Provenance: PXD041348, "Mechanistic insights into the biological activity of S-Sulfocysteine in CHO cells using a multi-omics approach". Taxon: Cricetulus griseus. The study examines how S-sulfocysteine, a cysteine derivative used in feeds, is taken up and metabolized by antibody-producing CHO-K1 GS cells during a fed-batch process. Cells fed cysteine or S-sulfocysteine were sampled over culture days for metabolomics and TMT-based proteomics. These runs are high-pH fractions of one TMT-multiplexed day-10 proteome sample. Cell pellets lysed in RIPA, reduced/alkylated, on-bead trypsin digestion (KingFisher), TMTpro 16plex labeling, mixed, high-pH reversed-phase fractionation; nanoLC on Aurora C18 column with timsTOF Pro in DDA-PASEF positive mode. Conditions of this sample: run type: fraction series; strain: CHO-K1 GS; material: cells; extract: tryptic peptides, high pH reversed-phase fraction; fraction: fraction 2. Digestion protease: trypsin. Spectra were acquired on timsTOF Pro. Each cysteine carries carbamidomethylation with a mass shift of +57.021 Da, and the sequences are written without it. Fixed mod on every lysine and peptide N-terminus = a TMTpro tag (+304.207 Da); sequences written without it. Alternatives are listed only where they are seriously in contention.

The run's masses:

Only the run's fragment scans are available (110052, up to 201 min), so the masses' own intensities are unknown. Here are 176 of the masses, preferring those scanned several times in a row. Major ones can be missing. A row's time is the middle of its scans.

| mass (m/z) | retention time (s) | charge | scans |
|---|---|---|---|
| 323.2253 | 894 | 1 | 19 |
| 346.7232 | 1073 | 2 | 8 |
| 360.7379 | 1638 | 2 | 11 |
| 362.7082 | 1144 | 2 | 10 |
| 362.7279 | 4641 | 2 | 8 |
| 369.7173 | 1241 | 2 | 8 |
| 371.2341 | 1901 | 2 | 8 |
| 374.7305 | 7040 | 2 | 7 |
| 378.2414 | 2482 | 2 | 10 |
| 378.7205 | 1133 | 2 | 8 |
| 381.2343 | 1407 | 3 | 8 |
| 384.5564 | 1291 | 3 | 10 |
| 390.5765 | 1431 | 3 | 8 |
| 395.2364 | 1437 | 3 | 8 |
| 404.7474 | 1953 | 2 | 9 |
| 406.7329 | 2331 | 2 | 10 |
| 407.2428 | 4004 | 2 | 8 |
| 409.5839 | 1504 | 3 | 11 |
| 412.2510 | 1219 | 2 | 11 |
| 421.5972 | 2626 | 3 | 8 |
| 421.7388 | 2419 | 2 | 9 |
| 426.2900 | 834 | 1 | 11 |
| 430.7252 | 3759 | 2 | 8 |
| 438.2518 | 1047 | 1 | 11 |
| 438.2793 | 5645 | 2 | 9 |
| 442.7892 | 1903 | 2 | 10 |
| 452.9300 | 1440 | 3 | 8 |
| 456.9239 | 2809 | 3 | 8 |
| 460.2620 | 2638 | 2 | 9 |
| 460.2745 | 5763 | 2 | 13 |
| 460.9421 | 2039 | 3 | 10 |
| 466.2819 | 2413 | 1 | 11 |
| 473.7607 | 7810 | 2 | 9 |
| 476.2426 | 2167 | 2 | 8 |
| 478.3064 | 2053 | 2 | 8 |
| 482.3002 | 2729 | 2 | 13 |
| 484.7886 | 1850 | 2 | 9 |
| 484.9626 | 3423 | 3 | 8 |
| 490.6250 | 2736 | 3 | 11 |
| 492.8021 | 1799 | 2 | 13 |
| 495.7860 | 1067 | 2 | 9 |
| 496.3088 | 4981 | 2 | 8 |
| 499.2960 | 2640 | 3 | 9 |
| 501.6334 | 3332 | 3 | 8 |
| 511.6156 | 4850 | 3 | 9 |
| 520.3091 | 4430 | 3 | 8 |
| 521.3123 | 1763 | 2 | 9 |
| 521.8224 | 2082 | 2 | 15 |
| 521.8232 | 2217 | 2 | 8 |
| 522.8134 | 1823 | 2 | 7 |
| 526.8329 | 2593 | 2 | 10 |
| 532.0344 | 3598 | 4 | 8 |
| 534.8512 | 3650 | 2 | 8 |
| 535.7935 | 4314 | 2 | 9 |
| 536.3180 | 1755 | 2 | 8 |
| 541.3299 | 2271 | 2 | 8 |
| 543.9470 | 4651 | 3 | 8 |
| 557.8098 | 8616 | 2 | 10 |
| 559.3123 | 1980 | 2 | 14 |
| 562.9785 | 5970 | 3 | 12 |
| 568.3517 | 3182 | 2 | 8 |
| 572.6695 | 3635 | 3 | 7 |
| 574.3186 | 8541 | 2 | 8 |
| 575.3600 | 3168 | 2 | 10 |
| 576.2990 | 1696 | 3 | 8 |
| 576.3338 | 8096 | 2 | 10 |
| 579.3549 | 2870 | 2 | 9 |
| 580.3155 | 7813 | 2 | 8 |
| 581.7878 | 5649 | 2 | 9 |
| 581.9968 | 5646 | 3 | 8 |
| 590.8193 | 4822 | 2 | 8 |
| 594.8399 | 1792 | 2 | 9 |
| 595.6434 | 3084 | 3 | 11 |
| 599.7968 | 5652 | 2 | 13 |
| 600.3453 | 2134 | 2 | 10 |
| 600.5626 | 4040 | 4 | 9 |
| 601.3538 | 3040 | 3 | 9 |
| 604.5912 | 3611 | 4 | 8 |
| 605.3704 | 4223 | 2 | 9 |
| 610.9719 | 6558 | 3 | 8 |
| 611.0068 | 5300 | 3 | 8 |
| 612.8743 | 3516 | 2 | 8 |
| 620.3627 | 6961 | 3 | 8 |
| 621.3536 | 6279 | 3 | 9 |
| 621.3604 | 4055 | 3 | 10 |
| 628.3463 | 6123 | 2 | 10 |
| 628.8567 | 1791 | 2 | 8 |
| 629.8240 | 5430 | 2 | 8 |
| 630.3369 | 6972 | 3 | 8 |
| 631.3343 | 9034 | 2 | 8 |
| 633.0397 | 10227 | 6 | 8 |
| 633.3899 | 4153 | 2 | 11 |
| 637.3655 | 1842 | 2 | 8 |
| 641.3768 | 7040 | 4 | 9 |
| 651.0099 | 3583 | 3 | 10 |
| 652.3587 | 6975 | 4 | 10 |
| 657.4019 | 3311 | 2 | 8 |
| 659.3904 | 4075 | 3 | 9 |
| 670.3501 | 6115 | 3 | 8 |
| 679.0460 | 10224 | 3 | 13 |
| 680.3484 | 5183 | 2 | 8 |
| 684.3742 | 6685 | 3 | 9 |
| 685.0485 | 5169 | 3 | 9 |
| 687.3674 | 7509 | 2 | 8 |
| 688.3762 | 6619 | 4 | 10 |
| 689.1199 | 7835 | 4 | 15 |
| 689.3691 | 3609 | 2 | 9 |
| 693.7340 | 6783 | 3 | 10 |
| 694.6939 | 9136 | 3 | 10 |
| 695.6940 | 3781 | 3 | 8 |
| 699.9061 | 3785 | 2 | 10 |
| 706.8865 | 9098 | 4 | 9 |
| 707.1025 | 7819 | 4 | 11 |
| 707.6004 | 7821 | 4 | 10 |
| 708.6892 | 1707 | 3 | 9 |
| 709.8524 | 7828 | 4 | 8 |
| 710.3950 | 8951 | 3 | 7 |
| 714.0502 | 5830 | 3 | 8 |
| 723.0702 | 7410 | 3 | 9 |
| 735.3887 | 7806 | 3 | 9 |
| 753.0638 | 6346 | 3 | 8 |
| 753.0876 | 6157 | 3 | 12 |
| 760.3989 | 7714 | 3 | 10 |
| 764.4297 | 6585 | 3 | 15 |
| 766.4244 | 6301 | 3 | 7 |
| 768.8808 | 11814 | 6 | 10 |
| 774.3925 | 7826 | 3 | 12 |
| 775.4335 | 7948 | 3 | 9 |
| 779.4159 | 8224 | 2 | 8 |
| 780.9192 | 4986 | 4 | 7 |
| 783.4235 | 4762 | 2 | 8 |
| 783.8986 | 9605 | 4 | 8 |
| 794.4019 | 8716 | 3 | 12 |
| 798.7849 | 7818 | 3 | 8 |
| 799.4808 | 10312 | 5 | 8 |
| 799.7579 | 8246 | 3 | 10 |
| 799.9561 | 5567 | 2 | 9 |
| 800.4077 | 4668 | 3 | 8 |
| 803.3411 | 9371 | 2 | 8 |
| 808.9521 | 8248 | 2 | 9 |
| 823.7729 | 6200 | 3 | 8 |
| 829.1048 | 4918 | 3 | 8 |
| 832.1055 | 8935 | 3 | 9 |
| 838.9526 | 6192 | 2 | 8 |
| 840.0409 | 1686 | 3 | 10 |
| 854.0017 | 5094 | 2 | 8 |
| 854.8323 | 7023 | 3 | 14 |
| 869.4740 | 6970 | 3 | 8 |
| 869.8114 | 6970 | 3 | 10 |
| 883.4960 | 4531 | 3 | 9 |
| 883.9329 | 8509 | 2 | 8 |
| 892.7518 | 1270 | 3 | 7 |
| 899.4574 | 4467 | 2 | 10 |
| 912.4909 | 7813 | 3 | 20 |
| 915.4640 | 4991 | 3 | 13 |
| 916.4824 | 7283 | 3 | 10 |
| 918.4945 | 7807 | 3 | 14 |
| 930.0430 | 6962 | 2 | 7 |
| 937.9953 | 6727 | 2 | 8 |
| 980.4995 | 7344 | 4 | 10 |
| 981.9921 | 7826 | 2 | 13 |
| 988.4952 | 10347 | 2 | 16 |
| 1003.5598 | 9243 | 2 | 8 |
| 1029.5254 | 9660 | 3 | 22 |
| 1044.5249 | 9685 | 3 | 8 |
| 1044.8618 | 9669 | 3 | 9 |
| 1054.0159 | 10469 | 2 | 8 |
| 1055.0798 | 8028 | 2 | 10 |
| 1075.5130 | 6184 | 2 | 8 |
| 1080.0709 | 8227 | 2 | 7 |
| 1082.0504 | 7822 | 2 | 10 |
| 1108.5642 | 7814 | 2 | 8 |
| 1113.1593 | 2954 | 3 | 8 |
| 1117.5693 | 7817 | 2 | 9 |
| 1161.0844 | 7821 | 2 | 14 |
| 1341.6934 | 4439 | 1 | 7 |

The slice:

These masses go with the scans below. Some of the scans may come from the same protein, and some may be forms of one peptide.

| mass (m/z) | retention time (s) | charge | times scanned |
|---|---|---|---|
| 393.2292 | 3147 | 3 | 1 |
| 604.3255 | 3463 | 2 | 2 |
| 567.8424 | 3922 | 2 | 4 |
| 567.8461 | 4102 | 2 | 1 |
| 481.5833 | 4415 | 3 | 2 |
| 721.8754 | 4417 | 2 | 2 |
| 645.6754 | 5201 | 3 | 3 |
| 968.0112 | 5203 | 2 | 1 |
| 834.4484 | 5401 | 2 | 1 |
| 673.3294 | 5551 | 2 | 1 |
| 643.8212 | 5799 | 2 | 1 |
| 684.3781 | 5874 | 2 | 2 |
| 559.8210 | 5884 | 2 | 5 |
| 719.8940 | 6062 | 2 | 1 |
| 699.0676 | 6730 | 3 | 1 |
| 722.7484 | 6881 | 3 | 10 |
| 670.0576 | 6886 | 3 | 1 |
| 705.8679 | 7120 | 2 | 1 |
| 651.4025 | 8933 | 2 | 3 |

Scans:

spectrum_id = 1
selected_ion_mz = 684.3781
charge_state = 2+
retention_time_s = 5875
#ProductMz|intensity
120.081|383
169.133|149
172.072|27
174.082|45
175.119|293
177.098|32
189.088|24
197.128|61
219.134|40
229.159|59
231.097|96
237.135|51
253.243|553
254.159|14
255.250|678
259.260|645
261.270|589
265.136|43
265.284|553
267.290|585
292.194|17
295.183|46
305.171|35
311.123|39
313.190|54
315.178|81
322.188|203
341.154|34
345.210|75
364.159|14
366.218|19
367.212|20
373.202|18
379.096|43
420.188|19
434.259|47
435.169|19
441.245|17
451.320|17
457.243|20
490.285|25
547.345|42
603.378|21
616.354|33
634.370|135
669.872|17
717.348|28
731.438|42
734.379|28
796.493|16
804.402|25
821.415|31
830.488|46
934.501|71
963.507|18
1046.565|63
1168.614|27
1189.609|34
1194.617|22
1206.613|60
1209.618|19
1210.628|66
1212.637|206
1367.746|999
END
What each peak is: 175.12 -> y(1) | 322.19 -> y(2) | 734.38 -> y(6) | 821.42 -> y(7) | 934.50 -> y(8) | 434.26 -> b(1) | 547.35 -> b(2) | 634.37 -> b(3) | 731.44 -> b(4) | 830.49 -> b(5) | 1046.57 -> b(7) | 420.19 -> y(3)-NH3 | 717.35 -> y(6)-NH3 | 804.40 -> y(7)-NH3 | 616.35 -> b(3)-H2O | 1367.75 -> precursor | 120.08 -> imm(F)
Interpretation: ELSPVTDFR
Certainty: confident
Not ruled out: nothing close

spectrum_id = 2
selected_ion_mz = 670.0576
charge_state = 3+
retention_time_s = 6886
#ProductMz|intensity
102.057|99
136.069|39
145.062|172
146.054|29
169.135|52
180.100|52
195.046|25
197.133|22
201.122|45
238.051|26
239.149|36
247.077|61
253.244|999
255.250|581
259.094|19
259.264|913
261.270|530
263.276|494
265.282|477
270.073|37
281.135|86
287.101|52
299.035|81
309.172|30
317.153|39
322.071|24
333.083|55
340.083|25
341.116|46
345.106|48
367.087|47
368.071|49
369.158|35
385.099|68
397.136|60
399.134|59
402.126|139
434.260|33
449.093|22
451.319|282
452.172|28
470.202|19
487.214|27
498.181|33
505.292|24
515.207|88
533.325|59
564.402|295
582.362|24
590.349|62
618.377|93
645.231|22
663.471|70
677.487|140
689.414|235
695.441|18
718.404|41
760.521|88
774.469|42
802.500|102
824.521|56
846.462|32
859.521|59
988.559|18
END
What each peak is: 451.32 -> y(1) | 564.40 -> y(2) | 663.47 -> y(3) | 505.29 -> b(2) | 618.38 -> b(3) | 689.41 -> b(4) | 802.50 -> b(5) | 859.52 -> b(6) | 988.56 -> b(7)
Interpretation: AELALGENNEVLK
Certainty: confident
Not ruled out: nothing close

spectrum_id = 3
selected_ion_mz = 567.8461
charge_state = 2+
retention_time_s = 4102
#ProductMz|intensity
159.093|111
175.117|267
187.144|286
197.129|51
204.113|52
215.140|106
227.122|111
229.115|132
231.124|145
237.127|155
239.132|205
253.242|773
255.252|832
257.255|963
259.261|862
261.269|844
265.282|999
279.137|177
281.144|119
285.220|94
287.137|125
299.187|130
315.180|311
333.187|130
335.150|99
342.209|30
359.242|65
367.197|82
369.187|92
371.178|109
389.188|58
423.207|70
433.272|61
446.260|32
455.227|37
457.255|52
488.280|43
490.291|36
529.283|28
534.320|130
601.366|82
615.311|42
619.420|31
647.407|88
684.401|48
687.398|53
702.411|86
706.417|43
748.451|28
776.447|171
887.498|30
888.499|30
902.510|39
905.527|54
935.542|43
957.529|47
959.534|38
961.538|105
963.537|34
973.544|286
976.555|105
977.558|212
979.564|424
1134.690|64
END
What each peak is: 175.12 -> y(1) | 359.24 -> y(3) | 488.28 -> y(4) | 601.37 -> y(5) | 702.41 -> y(6) | 433.27 -> b(1) | 534.32 -> b(2) | 647.41 -> b(3) | 776.45 -> b(4) | 342.21 -> y(3)-NH3 | 684.40 -> y(6)-H2O | 619.42 -> a(3) | 748.45 -> a(4)
Interpretation: QTLEIAR
Certainty: tentative
Not ruled out: QTLELAR - tentative

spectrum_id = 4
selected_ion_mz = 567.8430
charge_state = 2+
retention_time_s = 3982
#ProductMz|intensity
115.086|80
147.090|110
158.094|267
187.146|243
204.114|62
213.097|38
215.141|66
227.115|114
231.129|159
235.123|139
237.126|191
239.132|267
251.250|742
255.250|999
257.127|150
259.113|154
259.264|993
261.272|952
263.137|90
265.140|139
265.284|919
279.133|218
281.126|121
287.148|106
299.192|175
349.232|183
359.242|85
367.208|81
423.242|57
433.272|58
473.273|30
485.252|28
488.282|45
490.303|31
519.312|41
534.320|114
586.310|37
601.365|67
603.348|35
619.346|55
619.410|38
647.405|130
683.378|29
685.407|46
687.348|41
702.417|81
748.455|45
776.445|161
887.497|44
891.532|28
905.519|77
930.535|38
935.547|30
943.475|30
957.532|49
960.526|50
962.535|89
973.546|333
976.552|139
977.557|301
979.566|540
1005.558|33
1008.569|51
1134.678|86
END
What each peak is: 359.24 -> y(3) | 488.28 -> y(4) | 601.37 -> y(5) | 702.42 -> y(6) | 433.27 -> b(1) | 534.32 -> b(2) | 647.41 -> b(3) | 776.45 -> b(4) | 158.09 -> y(1)-NH3 | 619.41 -> a(3) | 748.46 -> a(4) | 1134.68 -> precursor
Interpretation: QTLEIAR
Certainty: tentative
Not ruled out: QTLELAR - tentative

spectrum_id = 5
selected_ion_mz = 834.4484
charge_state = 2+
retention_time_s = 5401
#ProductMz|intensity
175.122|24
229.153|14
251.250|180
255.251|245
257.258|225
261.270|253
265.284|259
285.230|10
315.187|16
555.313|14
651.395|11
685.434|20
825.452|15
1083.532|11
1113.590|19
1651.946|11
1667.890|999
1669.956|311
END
What each peak is: 175.12 -> y(1) | 685.43 -> y(7) | 1113.59 -> y(11) | 555.31 -> b(2) | 825.45 -> precursor-H2O²⁺ | 1667.89 -> precursor
Interpretation: SYPSEDVAVAVAR
Certainty: fairly confident
Not ruled out: nothing close

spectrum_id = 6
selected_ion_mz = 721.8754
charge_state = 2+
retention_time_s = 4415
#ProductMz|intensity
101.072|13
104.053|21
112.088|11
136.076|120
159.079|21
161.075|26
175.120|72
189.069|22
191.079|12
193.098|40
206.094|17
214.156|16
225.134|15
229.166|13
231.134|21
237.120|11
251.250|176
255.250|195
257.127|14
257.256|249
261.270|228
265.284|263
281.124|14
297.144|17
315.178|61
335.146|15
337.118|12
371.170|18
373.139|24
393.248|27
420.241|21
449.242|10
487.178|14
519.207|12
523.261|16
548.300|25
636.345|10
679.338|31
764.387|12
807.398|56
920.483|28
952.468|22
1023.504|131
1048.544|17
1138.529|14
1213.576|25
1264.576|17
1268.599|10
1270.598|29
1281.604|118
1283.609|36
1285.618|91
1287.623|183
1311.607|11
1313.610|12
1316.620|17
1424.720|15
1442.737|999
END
What each peak is: 175.12 -> y(1) | 523.26 -> y(4) | 636.35 -> y(5) | 952.47 -> y(8) | 1023.50 -> y(9) | 420.24 -> b(1) | 548.30 -> b(3) | 679.34 -> b(4) | 807.40 -> b(5) | 920.48 -> b(6) | 1048.54 -> b(7) | 1442.74 -> precursor | 101.07 -> imm(Q) | 104.05 -> imm(M) | 112.09 -> imm(R-NH3) | 136.08 -> imm(Y)
Interpretation: DAGMQLQGYR
Certainty: confident
Not ruled out: nothing close

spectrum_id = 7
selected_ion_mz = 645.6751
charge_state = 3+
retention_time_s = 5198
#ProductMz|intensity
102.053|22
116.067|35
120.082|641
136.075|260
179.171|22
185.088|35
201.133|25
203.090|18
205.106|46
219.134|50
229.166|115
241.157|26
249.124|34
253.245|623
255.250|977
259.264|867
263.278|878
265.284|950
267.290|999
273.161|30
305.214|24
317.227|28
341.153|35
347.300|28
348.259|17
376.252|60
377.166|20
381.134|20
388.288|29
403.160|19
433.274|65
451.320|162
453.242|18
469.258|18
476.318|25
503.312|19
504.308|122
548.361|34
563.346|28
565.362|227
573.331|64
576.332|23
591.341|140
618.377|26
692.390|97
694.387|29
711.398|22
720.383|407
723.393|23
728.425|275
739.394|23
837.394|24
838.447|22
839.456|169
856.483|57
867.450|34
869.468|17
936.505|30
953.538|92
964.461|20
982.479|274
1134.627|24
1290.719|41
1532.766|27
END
What each peak is: 451.32 -> y(1) | 565.36 -> y(2) | 728.43 -> y(3) | 856.48 -> y(4) | 953.54 -> y(5) | 376.25 -> b(1) | 433.27 -> b(2) | 504.31 -> b(3) | 591.34 -> b(4) | 720.38 -> b(5) | 867.45 -> b(6) | 982.48 -> b(7) | 711.40 -> y(3)-NH3 | 839.46 -> y(4)-NH3 | 936.51 -> y(5)-NH3 | 573.33 -> b(4)-H2O | 964.46 -> b(7)-H2O | 348.26 -> a(1) | 476.32 -> a(3) | 563.35 -> a(4) | 692.39 -> a(5) | 120.08 -> imm(F) | 136.08 -> imm(Y) | 305.21 -> cleaved tag
Interpretation: AGASEFDPQYNK
Certainty: confident
Not ruled out: nothing close

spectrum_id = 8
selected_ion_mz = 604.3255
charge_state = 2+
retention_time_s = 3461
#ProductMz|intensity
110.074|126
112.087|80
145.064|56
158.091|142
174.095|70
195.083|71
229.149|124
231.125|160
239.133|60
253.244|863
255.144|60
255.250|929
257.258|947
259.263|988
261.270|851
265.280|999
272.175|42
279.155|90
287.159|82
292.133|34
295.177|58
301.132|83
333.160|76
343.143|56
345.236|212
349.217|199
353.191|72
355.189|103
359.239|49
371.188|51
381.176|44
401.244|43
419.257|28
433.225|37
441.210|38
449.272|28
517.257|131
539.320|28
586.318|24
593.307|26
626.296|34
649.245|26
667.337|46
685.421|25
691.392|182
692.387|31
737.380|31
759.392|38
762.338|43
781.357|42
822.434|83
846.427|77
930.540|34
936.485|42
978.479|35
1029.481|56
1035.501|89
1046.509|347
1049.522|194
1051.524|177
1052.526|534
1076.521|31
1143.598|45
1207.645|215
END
What each peak is: 272.18 -> y(2) | 517.26 -> y(4) | 759.39 -> y(6) | 846.43 -> y(7) | 449.27 -> b(2) | 691.39 -> b(4) | 822.43 -> b(5) | 936.49 -> b(6) | 158.09 -> y(1)-NH3 | 255.14 -> y(2)-NH3 | 371.19 -> y(6)-H2O²⁺ | 1207.65 -> precursor | 112.09 -> imm(R-NH3)
Interpretation: GSIEMNPR
Certainty: fairly confident
Not ruled out: nothing close

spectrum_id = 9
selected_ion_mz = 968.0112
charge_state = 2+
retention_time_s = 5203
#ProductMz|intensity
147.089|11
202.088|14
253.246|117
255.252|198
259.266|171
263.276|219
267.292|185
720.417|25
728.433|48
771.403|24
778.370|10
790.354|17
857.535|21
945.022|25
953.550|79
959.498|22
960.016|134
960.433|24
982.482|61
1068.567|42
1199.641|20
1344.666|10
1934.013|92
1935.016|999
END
The same neutral mass as scan 7, at another charge and at about the same time. Shared peaks include that scan's b(7), y(3) and y(5).
What each peak is: 728.43 -> y(3) | 953.55 -> y(5) | 1068.57 -> y(6) | 1344.67 -> y(8) | 982.48 -> b(7) | 959.50 -> precursor-NH3²⁺ | 1935.02 -> precursor
Interpretation: AGASEFDPQYNK
Certainty: fairly confident
Not ruled out: nothing close

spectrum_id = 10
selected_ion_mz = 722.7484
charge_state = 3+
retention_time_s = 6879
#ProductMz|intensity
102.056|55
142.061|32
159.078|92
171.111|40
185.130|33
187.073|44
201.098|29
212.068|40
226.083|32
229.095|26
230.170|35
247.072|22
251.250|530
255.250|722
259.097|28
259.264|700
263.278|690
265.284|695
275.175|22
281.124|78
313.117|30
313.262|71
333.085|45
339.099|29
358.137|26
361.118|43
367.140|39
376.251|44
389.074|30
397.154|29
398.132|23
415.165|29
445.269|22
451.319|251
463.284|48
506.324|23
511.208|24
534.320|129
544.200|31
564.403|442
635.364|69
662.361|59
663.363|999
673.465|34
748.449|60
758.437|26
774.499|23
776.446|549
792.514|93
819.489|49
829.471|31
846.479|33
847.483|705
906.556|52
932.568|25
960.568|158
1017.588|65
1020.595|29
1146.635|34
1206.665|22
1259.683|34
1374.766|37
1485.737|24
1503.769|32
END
Against scan 2, this peptide measures about 158.07 Da heavier. Shared peaks include that scan's y(1) and y(2). Moved by the same mass: scan 2's b(2) to 663.36 (b(4) here), b(3) to 776.45 (b(5) here), b(4) to 847.48 (b(6) here), b(5) to 960.57 (b(7) here), b(6) to 1017.59 (b(8) here).
What each peak is: 451.32 -> y(1) | 564.40 -> y(2) | 792.51 -> y(4) | 906.56 -> y(5) | 1020.60 -> y(6) | 1206.67 -> y(8) | 376.25 -> b(1) | 463.28 -> b(2) | 534.32 -> b(3) | 663.36 -> b(4) | 776.45 -> b(5) | 847.48 -> b(6) | 960.57 -> b(7) | 1017.59 -> b(8) | 1146.64 -> b(9) | 1503.77 -> b(12) | 774.50 -> y(4)-H2O | 445.27 -> b(2)-H2O | 758.44 -> b(5)-H2O | 829.47 -> b(6)-H2O | 1485.74 -> b(12)-H2O | 506.32 -> a(3) | 635.36 -> a(4) | 748.45 -> a(5) | 819.49 -> a(6) | 932.57 -> a(7) | 159.08 -> int. SA | 171.11 -> int. LG | 185.13 -> int. LA | 187.07 -> int. GE | 201.10 -> int. NN-CO | 229.10 -> int. NN | 358.14 -> int. ENN | 102.06 -> imm(E)
Interpretation: ASAELALGENNEVLK
Certainty: confident
Not ruled out: nothing close

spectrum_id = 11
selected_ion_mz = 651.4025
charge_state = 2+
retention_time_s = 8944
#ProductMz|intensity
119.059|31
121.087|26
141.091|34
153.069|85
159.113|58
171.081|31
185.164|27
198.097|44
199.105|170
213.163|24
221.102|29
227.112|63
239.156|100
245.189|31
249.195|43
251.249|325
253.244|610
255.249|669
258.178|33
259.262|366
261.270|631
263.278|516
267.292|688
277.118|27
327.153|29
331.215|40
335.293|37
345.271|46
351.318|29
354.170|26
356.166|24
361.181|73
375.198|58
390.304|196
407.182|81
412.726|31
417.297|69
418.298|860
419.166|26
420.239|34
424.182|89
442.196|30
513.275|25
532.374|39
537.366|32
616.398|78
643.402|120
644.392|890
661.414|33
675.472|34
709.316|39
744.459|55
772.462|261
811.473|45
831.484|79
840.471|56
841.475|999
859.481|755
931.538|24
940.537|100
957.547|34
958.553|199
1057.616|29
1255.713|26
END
What each peak is: 245.19 -> y(2) | 418.30 -> b(1) | 644.39 -> b(3) | 772.46 -> b(4) | 859.48 -> b(5) | 958.55 -> b(6) | 1057.62 -> b(7) | 841.48 -> b(5)-H2O | 940.54 -> b(6)-H2O | 390.30 -> a(1) | 616.40 -> a(3) | 744.46 -> a(4) | 831.48 -> a(5) | 442.20 -> int. PEQS
Interpretation: IPEQSVVLL
Certainty: confident
Not ruled out: nothing close

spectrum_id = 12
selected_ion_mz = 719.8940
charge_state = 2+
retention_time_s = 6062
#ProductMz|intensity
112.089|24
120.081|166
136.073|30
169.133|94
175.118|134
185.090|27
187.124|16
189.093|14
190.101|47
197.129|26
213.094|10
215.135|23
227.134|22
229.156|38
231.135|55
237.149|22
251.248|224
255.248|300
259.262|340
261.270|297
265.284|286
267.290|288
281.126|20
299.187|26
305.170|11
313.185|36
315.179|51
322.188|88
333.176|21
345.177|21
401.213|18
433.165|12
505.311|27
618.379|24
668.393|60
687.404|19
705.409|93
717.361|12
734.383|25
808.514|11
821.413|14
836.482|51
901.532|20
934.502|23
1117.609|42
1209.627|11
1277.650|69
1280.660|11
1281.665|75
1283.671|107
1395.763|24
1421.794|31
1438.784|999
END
Relative to scan 1, this peptide measures about 71.03 Da heavier. Recurring here: that scan's y(1), y(2), y(6), y(7) and y(8). Shifted by that mass: that scan's b(2) to 618.38 (b(3) here), b(3) to 705.41 (b(4) here), b(5) to 901.53 (b(6) here), b(7) to 1117.61 (b(8) here).
What each peak is: 175.12 -> y(1) | 322.19 -> y(2) | 734.38 -> y(6) | 821.41 -> y(7) | 934.50 -> y(8) | 618.38 -> b(3) | 705.41 -> b(4) | 901.53 -> b(6) | 1117.61 -> b(8) | 717.36 -> y(6)-NH3 | 687.40 -> b(4)-H2O | 1438.78 -> precursor | 120.08 -> imm(F)
Interpretation: AELSPVTDFR
Certainty: fairly confident
Not ruled out: nothing close

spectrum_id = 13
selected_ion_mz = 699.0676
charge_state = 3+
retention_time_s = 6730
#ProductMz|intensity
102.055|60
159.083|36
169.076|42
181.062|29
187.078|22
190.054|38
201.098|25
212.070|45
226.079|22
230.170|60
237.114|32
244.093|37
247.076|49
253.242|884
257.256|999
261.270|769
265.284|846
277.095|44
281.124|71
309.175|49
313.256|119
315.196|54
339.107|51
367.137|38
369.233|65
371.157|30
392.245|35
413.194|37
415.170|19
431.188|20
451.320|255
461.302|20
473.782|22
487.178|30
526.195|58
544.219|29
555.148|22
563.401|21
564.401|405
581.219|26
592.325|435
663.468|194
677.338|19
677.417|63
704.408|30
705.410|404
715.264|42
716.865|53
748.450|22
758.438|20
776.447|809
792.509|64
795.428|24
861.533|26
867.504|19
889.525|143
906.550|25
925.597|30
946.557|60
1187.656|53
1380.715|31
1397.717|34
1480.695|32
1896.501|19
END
Against scan 10, this peptide measures about 71.04 Da lighter. Recurring here: that scan's y(1), y(2), y(4) and y(5). Shifted by that mass: that scan's b(2) to 392.25 (b(1) here), b(4) to 592.33 (b(3) here), b(5) to 705.41 (b(4) here), b(6) to 776.45 (b(5) here), b(7) to 889.53 (b(6) here).
What each peak is: 451.32 -> y(1) | 564.40 -> y(2) | 663.47 -> y(3) | 792.51 -> y(4) | 906.55 -> y(5) | 392.25 -> b(1) | 592.33 -> b(3) | 705.41 -> b(4) | 776.45 -> b(5) | 889.53 -> b(6) | 946.56 -> b(7) | 758.44 -> b(5)-H2O | 677.42 -> a(4) | 748.45 -> a(5) | 861.53 -> a(6) | 487.18 -> int. ENNE | 102.06 -> imm(E)
Interpretation: SAELALGENNEVLK
Certainty: confident
Not ruled out: nothing close

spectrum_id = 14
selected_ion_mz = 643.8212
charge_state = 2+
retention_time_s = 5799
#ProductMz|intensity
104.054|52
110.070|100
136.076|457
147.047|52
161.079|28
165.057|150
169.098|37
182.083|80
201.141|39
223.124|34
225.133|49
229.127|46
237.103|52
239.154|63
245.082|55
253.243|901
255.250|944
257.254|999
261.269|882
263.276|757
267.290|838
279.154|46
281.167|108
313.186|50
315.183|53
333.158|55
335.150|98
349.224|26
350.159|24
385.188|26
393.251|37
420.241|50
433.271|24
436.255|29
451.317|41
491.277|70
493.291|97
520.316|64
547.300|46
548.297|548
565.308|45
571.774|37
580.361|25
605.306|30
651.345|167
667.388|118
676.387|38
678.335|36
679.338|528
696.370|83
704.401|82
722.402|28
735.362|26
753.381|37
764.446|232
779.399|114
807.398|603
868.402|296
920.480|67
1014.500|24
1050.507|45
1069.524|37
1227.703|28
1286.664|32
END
Against scan 6, this peptide measures about 156.11 Da lighter. Shared peaks include that scan's b(1), b(3), b(4), b(5) and b(6).
What each peak is: 182.08 -> y(1) | 420.24 -> b(1) | 491.28 -> b(2) | 548.30 -> b(3) | 679.34 -> b(4) | 807.40 -> b(5) | 920.48 -> b(6) | 651.35 -> a(4) | 779.40 -> a(5) | 104.05 -> imm(M) | 136.08 -> imm(Y)
Interpretation: DAGMQLQGY
Certainty: confident
Not ruled out: nothing close

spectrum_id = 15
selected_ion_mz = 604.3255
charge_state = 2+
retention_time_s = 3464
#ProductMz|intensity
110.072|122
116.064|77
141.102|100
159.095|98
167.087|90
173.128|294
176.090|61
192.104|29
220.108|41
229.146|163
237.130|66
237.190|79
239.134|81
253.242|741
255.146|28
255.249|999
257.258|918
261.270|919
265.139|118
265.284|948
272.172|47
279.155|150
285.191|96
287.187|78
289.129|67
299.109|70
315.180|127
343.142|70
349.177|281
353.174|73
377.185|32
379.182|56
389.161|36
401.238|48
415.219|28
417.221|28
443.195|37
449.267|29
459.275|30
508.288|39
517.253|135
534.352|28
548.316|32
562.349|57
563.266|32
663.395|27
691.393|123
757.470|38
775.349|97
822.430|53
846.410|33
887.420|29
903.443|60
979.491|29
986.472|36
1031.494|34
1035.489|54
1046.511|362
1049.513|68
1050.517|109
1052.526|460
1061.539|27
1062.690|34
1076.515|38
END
The same precursor as scan 8 and at about the same time. The peaks in common include that scan's b(2), b(4), b(5), y(2), y(4) and y(7).
What each peak is: 272.17 -> y(2) | 517.25 -> y(4) | 846.41 -> y(7) | 449.27 -> b(2) | 562.35 -> b(3) | 691.39 -> b(4) | 822.43 -> b(5) | 255.15 -> y(2)-NH3 | 534.35 -> a(3) | 663.40 -> a(4)
Interpretation: GSIEMNPR
Certainty: fairly confident
Not ruled out: nothing close

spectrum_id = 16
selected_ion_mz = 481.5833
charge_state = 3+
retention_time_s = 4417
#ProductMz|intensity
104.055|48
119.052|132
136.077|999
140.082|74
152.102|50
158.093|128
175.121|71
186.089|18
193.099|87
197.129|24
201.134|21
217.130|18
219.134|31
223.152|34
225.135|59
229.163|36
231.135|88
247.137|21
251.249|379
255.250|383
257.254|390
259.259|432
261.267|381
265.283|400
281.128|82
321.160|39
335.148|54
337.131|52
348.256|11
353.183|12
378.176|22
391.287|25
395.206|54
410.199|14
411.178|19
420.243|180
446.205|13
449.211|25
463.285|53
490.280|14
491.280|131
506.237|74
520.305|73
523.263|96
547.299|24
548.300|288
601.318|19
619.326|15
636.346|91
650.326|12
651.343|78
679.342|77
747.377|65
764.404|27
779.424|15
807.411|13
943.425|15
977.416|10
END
The same neutral mass as scan 6, in a different charge state and at about the same time. Shared peaks include scan 6's b(1), b(3), b(4), b(5), y(1), y(4) and y(5).
What each peak is: 175.12 -> y(1) | 395.21 -> y(3) | 523.26 -> y(4) | 636.35 -> y(5) | 764.40 -> y(6) | 420.24 -> b(1) | 491.28 -> b(2) | 548.30 -> b(3) | 679.34 -> b(4) | 807.41 -> b(5) | 158.09 -> y(1)-NH3 | 321.16 -> y(2)-NH3 | 378.18 -> y(3)-NH3 | 506.24 -> y(4)-NH3 | 619.33 -> y(5)-NH3 | 747.38 -> y(6)-NH3 | 463.29 -> a(2) | 520.31 -> a(3) | 651.34 -> a(4) | 186.09 -> int. QG | 104.06 -> imm(M) | 136.08 -> imm(Y)
Interpretation: DAGMQLQGYR
Certainty: confident
Not ruled out: nothing close

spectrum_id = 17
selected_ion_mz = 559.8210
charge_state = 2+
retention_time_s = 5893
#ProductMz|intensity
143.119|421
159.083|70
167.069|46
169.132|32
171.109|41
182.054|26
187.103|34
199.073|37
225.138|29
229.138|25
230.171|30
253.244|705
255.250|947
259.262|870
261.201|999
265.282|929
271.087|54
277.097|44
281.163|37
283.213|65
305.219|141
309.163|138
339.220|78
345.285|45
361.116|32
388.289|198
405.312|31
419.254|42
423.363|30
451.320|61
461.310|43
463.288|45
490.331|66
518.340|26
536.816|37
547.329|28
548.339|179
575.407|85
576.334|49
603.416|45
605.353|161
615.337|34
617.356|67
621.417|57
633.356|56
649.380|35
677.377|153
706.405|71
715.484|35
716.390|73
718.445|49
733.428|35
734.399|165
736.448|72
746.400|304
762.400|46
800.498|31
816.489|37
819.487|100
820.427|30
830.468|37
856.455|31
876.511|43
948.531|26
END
What each peak is: nothing assigned
Interpretation: unidentified

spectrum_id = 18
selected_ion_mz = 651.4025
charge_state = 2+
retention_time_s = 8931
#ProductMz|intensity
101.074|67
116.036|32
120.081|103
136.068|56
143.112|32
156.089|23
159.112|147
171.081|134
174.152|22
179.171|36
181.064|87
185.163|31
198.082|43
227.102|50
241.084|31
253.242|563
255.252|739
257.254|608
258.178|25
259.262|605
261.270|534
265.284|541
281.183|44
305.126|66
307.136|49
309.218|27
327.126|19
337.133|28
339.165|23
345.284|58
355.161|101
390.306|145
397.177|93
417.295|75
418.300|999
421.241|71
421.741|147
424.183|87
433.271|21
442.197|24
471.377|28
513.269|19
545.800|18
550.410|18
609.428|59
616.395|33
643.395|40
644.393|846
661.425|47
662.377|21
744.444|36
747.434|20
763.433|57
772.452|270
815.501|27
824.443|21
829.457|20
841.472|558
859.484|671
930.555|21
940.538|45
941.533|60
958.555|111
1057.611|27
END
The same precursor as scan 11 and at about the same time. Shared peaks include scan 11's b(1), b(3), b(4), b(5), b(6) and b(7).
What each peak is: 418.30 -> b(1) | 644.39 -> b(3) | 772.45 -> b(4) | 859.48 -> b(5) | 958.56 -> b(6) | 1057.61 -> b(7) | 841.47 -> b(5)-H2O | 940.54 -> b(6)-H2O | 941.53 -> b(6)-NH3 | 390.31 -> a(1) | 616.40 -> a(3) | 930.56 -> a(6) | 355.16 -> int. PEQ
Interpretation: IPEQSVVLL
Certainty: fairly confident
Not ruled out: nothing close

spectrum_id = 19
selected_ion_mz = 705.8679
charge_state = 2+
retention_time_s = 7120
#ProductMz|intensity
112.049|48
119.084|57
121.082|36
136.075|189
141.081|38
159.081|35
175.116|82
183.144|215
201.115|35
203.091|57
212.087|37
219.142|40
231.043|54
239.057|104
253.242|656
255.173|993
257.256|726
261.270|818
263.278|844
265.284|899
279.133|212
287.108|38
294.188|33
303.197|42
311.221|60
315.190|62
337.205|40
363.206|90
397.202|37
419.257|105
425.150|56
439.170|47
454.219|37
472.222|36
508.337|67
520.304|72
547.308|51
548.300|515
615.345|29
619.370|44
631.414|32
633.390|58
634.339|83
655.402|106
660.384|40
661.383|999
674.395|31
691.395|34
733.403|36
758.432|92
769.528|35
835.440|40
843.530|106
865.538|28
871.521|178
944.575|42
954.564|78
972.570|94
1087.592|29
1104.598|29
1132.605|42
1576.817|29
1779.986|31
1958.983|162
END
What each peak is: 279.13 -> y(2) | 439.17 -> y(3) | 419.26 -> b(1) | 548.30 -> b(2) | 661.38 -> b(3) | 758.43 -> b(4) | 871.52 -> b(5) | 972.57 -> b(6) | 1132.61 -> b(7) | 954.56 -> b(6)-H2O | 520.30 -> a(2) | 633.39 -> a(3) | 843.53 -> a(5) | 944.58 -> a(6) | 1104.60 -> a(7) | 472.22 -> int. PLTC | 136.08 -> imm(Y)
Interpretation: NELPLTCPY
Certainty: confident
Not ruled out: nothing close

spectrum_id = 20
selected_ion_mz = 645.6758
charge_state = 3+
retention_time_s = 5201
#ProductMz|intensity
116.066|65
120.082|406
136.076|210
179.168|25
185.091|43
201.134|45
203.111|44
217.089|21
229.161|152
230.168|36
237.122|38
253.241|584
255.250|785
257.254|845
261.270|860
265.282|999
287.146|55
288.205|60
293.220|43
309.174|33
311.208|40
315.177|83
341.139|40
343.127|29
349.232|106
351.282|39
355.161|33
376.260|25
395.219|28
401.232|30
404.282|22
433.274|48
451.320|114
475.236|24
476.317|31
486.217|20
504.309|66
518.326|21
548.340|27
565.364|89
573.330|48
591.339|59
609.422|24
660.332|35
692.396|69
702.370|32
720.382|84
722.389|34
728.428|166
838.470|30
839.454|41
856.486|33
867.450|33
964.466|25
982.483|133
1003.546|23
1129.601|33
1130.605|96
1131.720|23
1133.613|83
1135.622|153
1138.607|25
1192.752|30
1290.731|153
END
The same precursor as scan 7 and at about the same time. Recurring here: that scan's b(4), b(5), b(6), b(7), y(1), y(2), y(3) and y(4).
What each peak is: 451.32 -> y(1) | 565.36 -> y(2) | 728.43 -> y(3) | 856.49 -> y(4) | 433.27 -> b(2) | 504.31 -> b(3) | 591.34 -> b(4) | 720.38 -> b(5) | 867.45 -> b(6) | 982.48 -> b(7) | 548.34 -> y(2)-NH3 | 838.47 -> y(4)-H2O | 839.45 -> y(4)-NH3 | 573.33 -> b(4)-H2O | 702.37 -> b(5)-H2O | 964.47 -> b(7)-H2O | 476.32 -> a(3) | 120.08 -> imm(F) | 136.08 -> imm(Y)
Interpretation: AGASEFDPQYNK
Certainty: confident
Not ruled out: nothing close

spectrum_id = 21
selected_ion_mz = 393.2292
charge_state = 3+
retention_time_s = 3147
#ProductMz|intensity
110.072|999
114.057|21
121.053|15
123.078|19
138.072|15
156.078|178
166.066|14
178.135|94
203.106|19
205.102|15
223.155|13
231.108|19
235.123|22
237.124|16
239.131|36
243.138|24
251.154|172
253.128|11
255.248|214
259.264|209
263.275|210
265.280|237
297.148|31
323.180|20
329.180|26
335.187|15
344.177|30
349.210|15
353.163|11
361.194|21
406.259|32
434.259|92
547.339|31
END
What each peak is: nothing assigned
Interpretation: unidentified

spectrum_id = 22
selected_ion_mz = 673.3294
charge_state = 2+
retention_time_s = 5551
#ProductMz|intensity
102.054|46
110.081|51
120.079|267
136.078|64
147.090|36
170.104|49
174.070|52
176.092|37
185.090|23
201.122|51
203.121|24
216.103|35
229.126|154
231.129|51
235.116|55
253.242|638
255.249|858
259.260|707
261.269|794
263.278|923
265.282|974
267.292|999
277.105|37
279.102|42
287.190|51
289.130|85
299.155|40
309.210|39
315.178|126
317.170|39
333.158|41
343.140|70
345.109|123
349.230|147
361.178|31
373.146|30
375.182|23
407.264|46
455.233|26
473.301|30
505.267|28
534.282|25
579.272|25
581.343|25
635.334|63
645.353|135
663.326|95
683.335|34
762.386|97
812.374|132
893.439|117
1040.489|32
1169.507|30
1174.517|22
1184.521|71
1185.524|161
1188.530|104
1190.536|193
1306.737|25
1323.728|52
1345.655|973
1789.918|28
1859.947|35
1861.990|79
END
What each peak is: 683.34 -> y(5) | 812.37 -> y(6) | 534.28 -> b(3) | 663.33 -> b(4) | 762.39 -> b(5) | 893.44 -> b(6) | 1040.49 -> b(7) | 289.13 -> y(2)-NH3 | 635.33 -> a(4) | 1345.66 -> precursor | 102.05 -> imm(E) | 120.08 -> imm(F)
Interpretation: GGDEVMFMR
Certainty: fairly confident
Not ruled out: nothing close

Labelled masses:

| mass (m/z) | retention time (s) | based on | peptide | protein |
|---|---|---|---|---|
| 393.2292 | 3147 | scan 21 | unassigned | - |
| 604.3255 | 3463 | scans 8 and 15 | GSIEMNPR | Cryz |
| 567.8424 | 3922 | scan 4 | QTLEIAR (I or L uncertain) | Ubqln2 |
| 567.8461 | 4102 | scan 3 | QTLEIAR (I or L uncertain) | Ubqln2 |
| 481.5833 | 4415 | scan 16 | DAGMQLQGYR | Aspartate aminotransferase (A0A061IAK8) |
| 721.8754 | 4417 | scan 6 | DAGMQLQGYR | Aspartate aminotransferase (A0A061IAK8) |
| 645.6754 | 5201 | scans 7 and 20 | AGASEFDPQYNK | Translocation protein SEC63 homolog (A0A8C2MZU6) |
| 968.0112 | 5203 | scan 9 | AGASEFDPQYNK | Translocation protein SEC63 homolog (A0A8C2MZU6) |
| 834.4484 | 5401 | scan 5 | SYPSEDVAVAVAR | Aspartate aminotransferase (A0A061IAK8) |
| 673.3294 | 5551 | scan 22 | GGDEVMFMR | Translocation protein SEC63 homolog (A0A8C2MZU6) |
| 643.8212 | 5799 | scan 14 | DAGMQLQGY | Aspartate aminotransferase (A0A061IAK8) |
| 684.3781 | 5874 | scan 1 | ELSPVTDFR | U2af1 |
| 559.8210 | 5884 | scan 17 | unassigned | - |
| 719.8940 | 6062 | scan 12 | AELSPVTDFR | U2af1 |
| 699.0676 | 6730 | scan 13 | SAELALGENNEVLK | Aspartate aminotransferase (A0A061IAK8) |
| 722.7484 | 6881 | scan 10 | ASAELALGENNEVLK | Aspartate aminotransferase (A0A061IAK8) |
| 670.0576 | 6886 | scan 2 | AELALGENNEVLK | Aspartate aminotransferase (A0A061IAK8) |
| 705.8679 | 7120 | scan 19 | NELPLTCPY | Translocation protein SEC63 homolog (A0A8C2MZU6) |
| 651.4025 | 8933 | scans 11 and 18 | IPEQSVVLL | Aspartate aminotransferase (A0A061IAK8) |

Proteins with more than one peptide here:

- Scans 1 and 12: 2 peptides of U2AF1 factor (U2af1, A0A8C2LGJ6). These scans cover residues 143-152 of its 240 residues.
- Scans 2, 5, 6, 10, 11, 13, 14, 16 and 18: 7 peptides of Aspartate aminotransferase (H671_3g9301, A0A061IAK8). These scans cover residues 108-122, 171-180, 201-209 and 756-768 of its 905 residues.
- Scans 7, 9, 19, 20 and 22: 3 peptides of Translocation protein SEC63 homolog (A0A8C2MZU6). These scans cover residues 136-144, 251-262 and 289-297 of its 760 residues.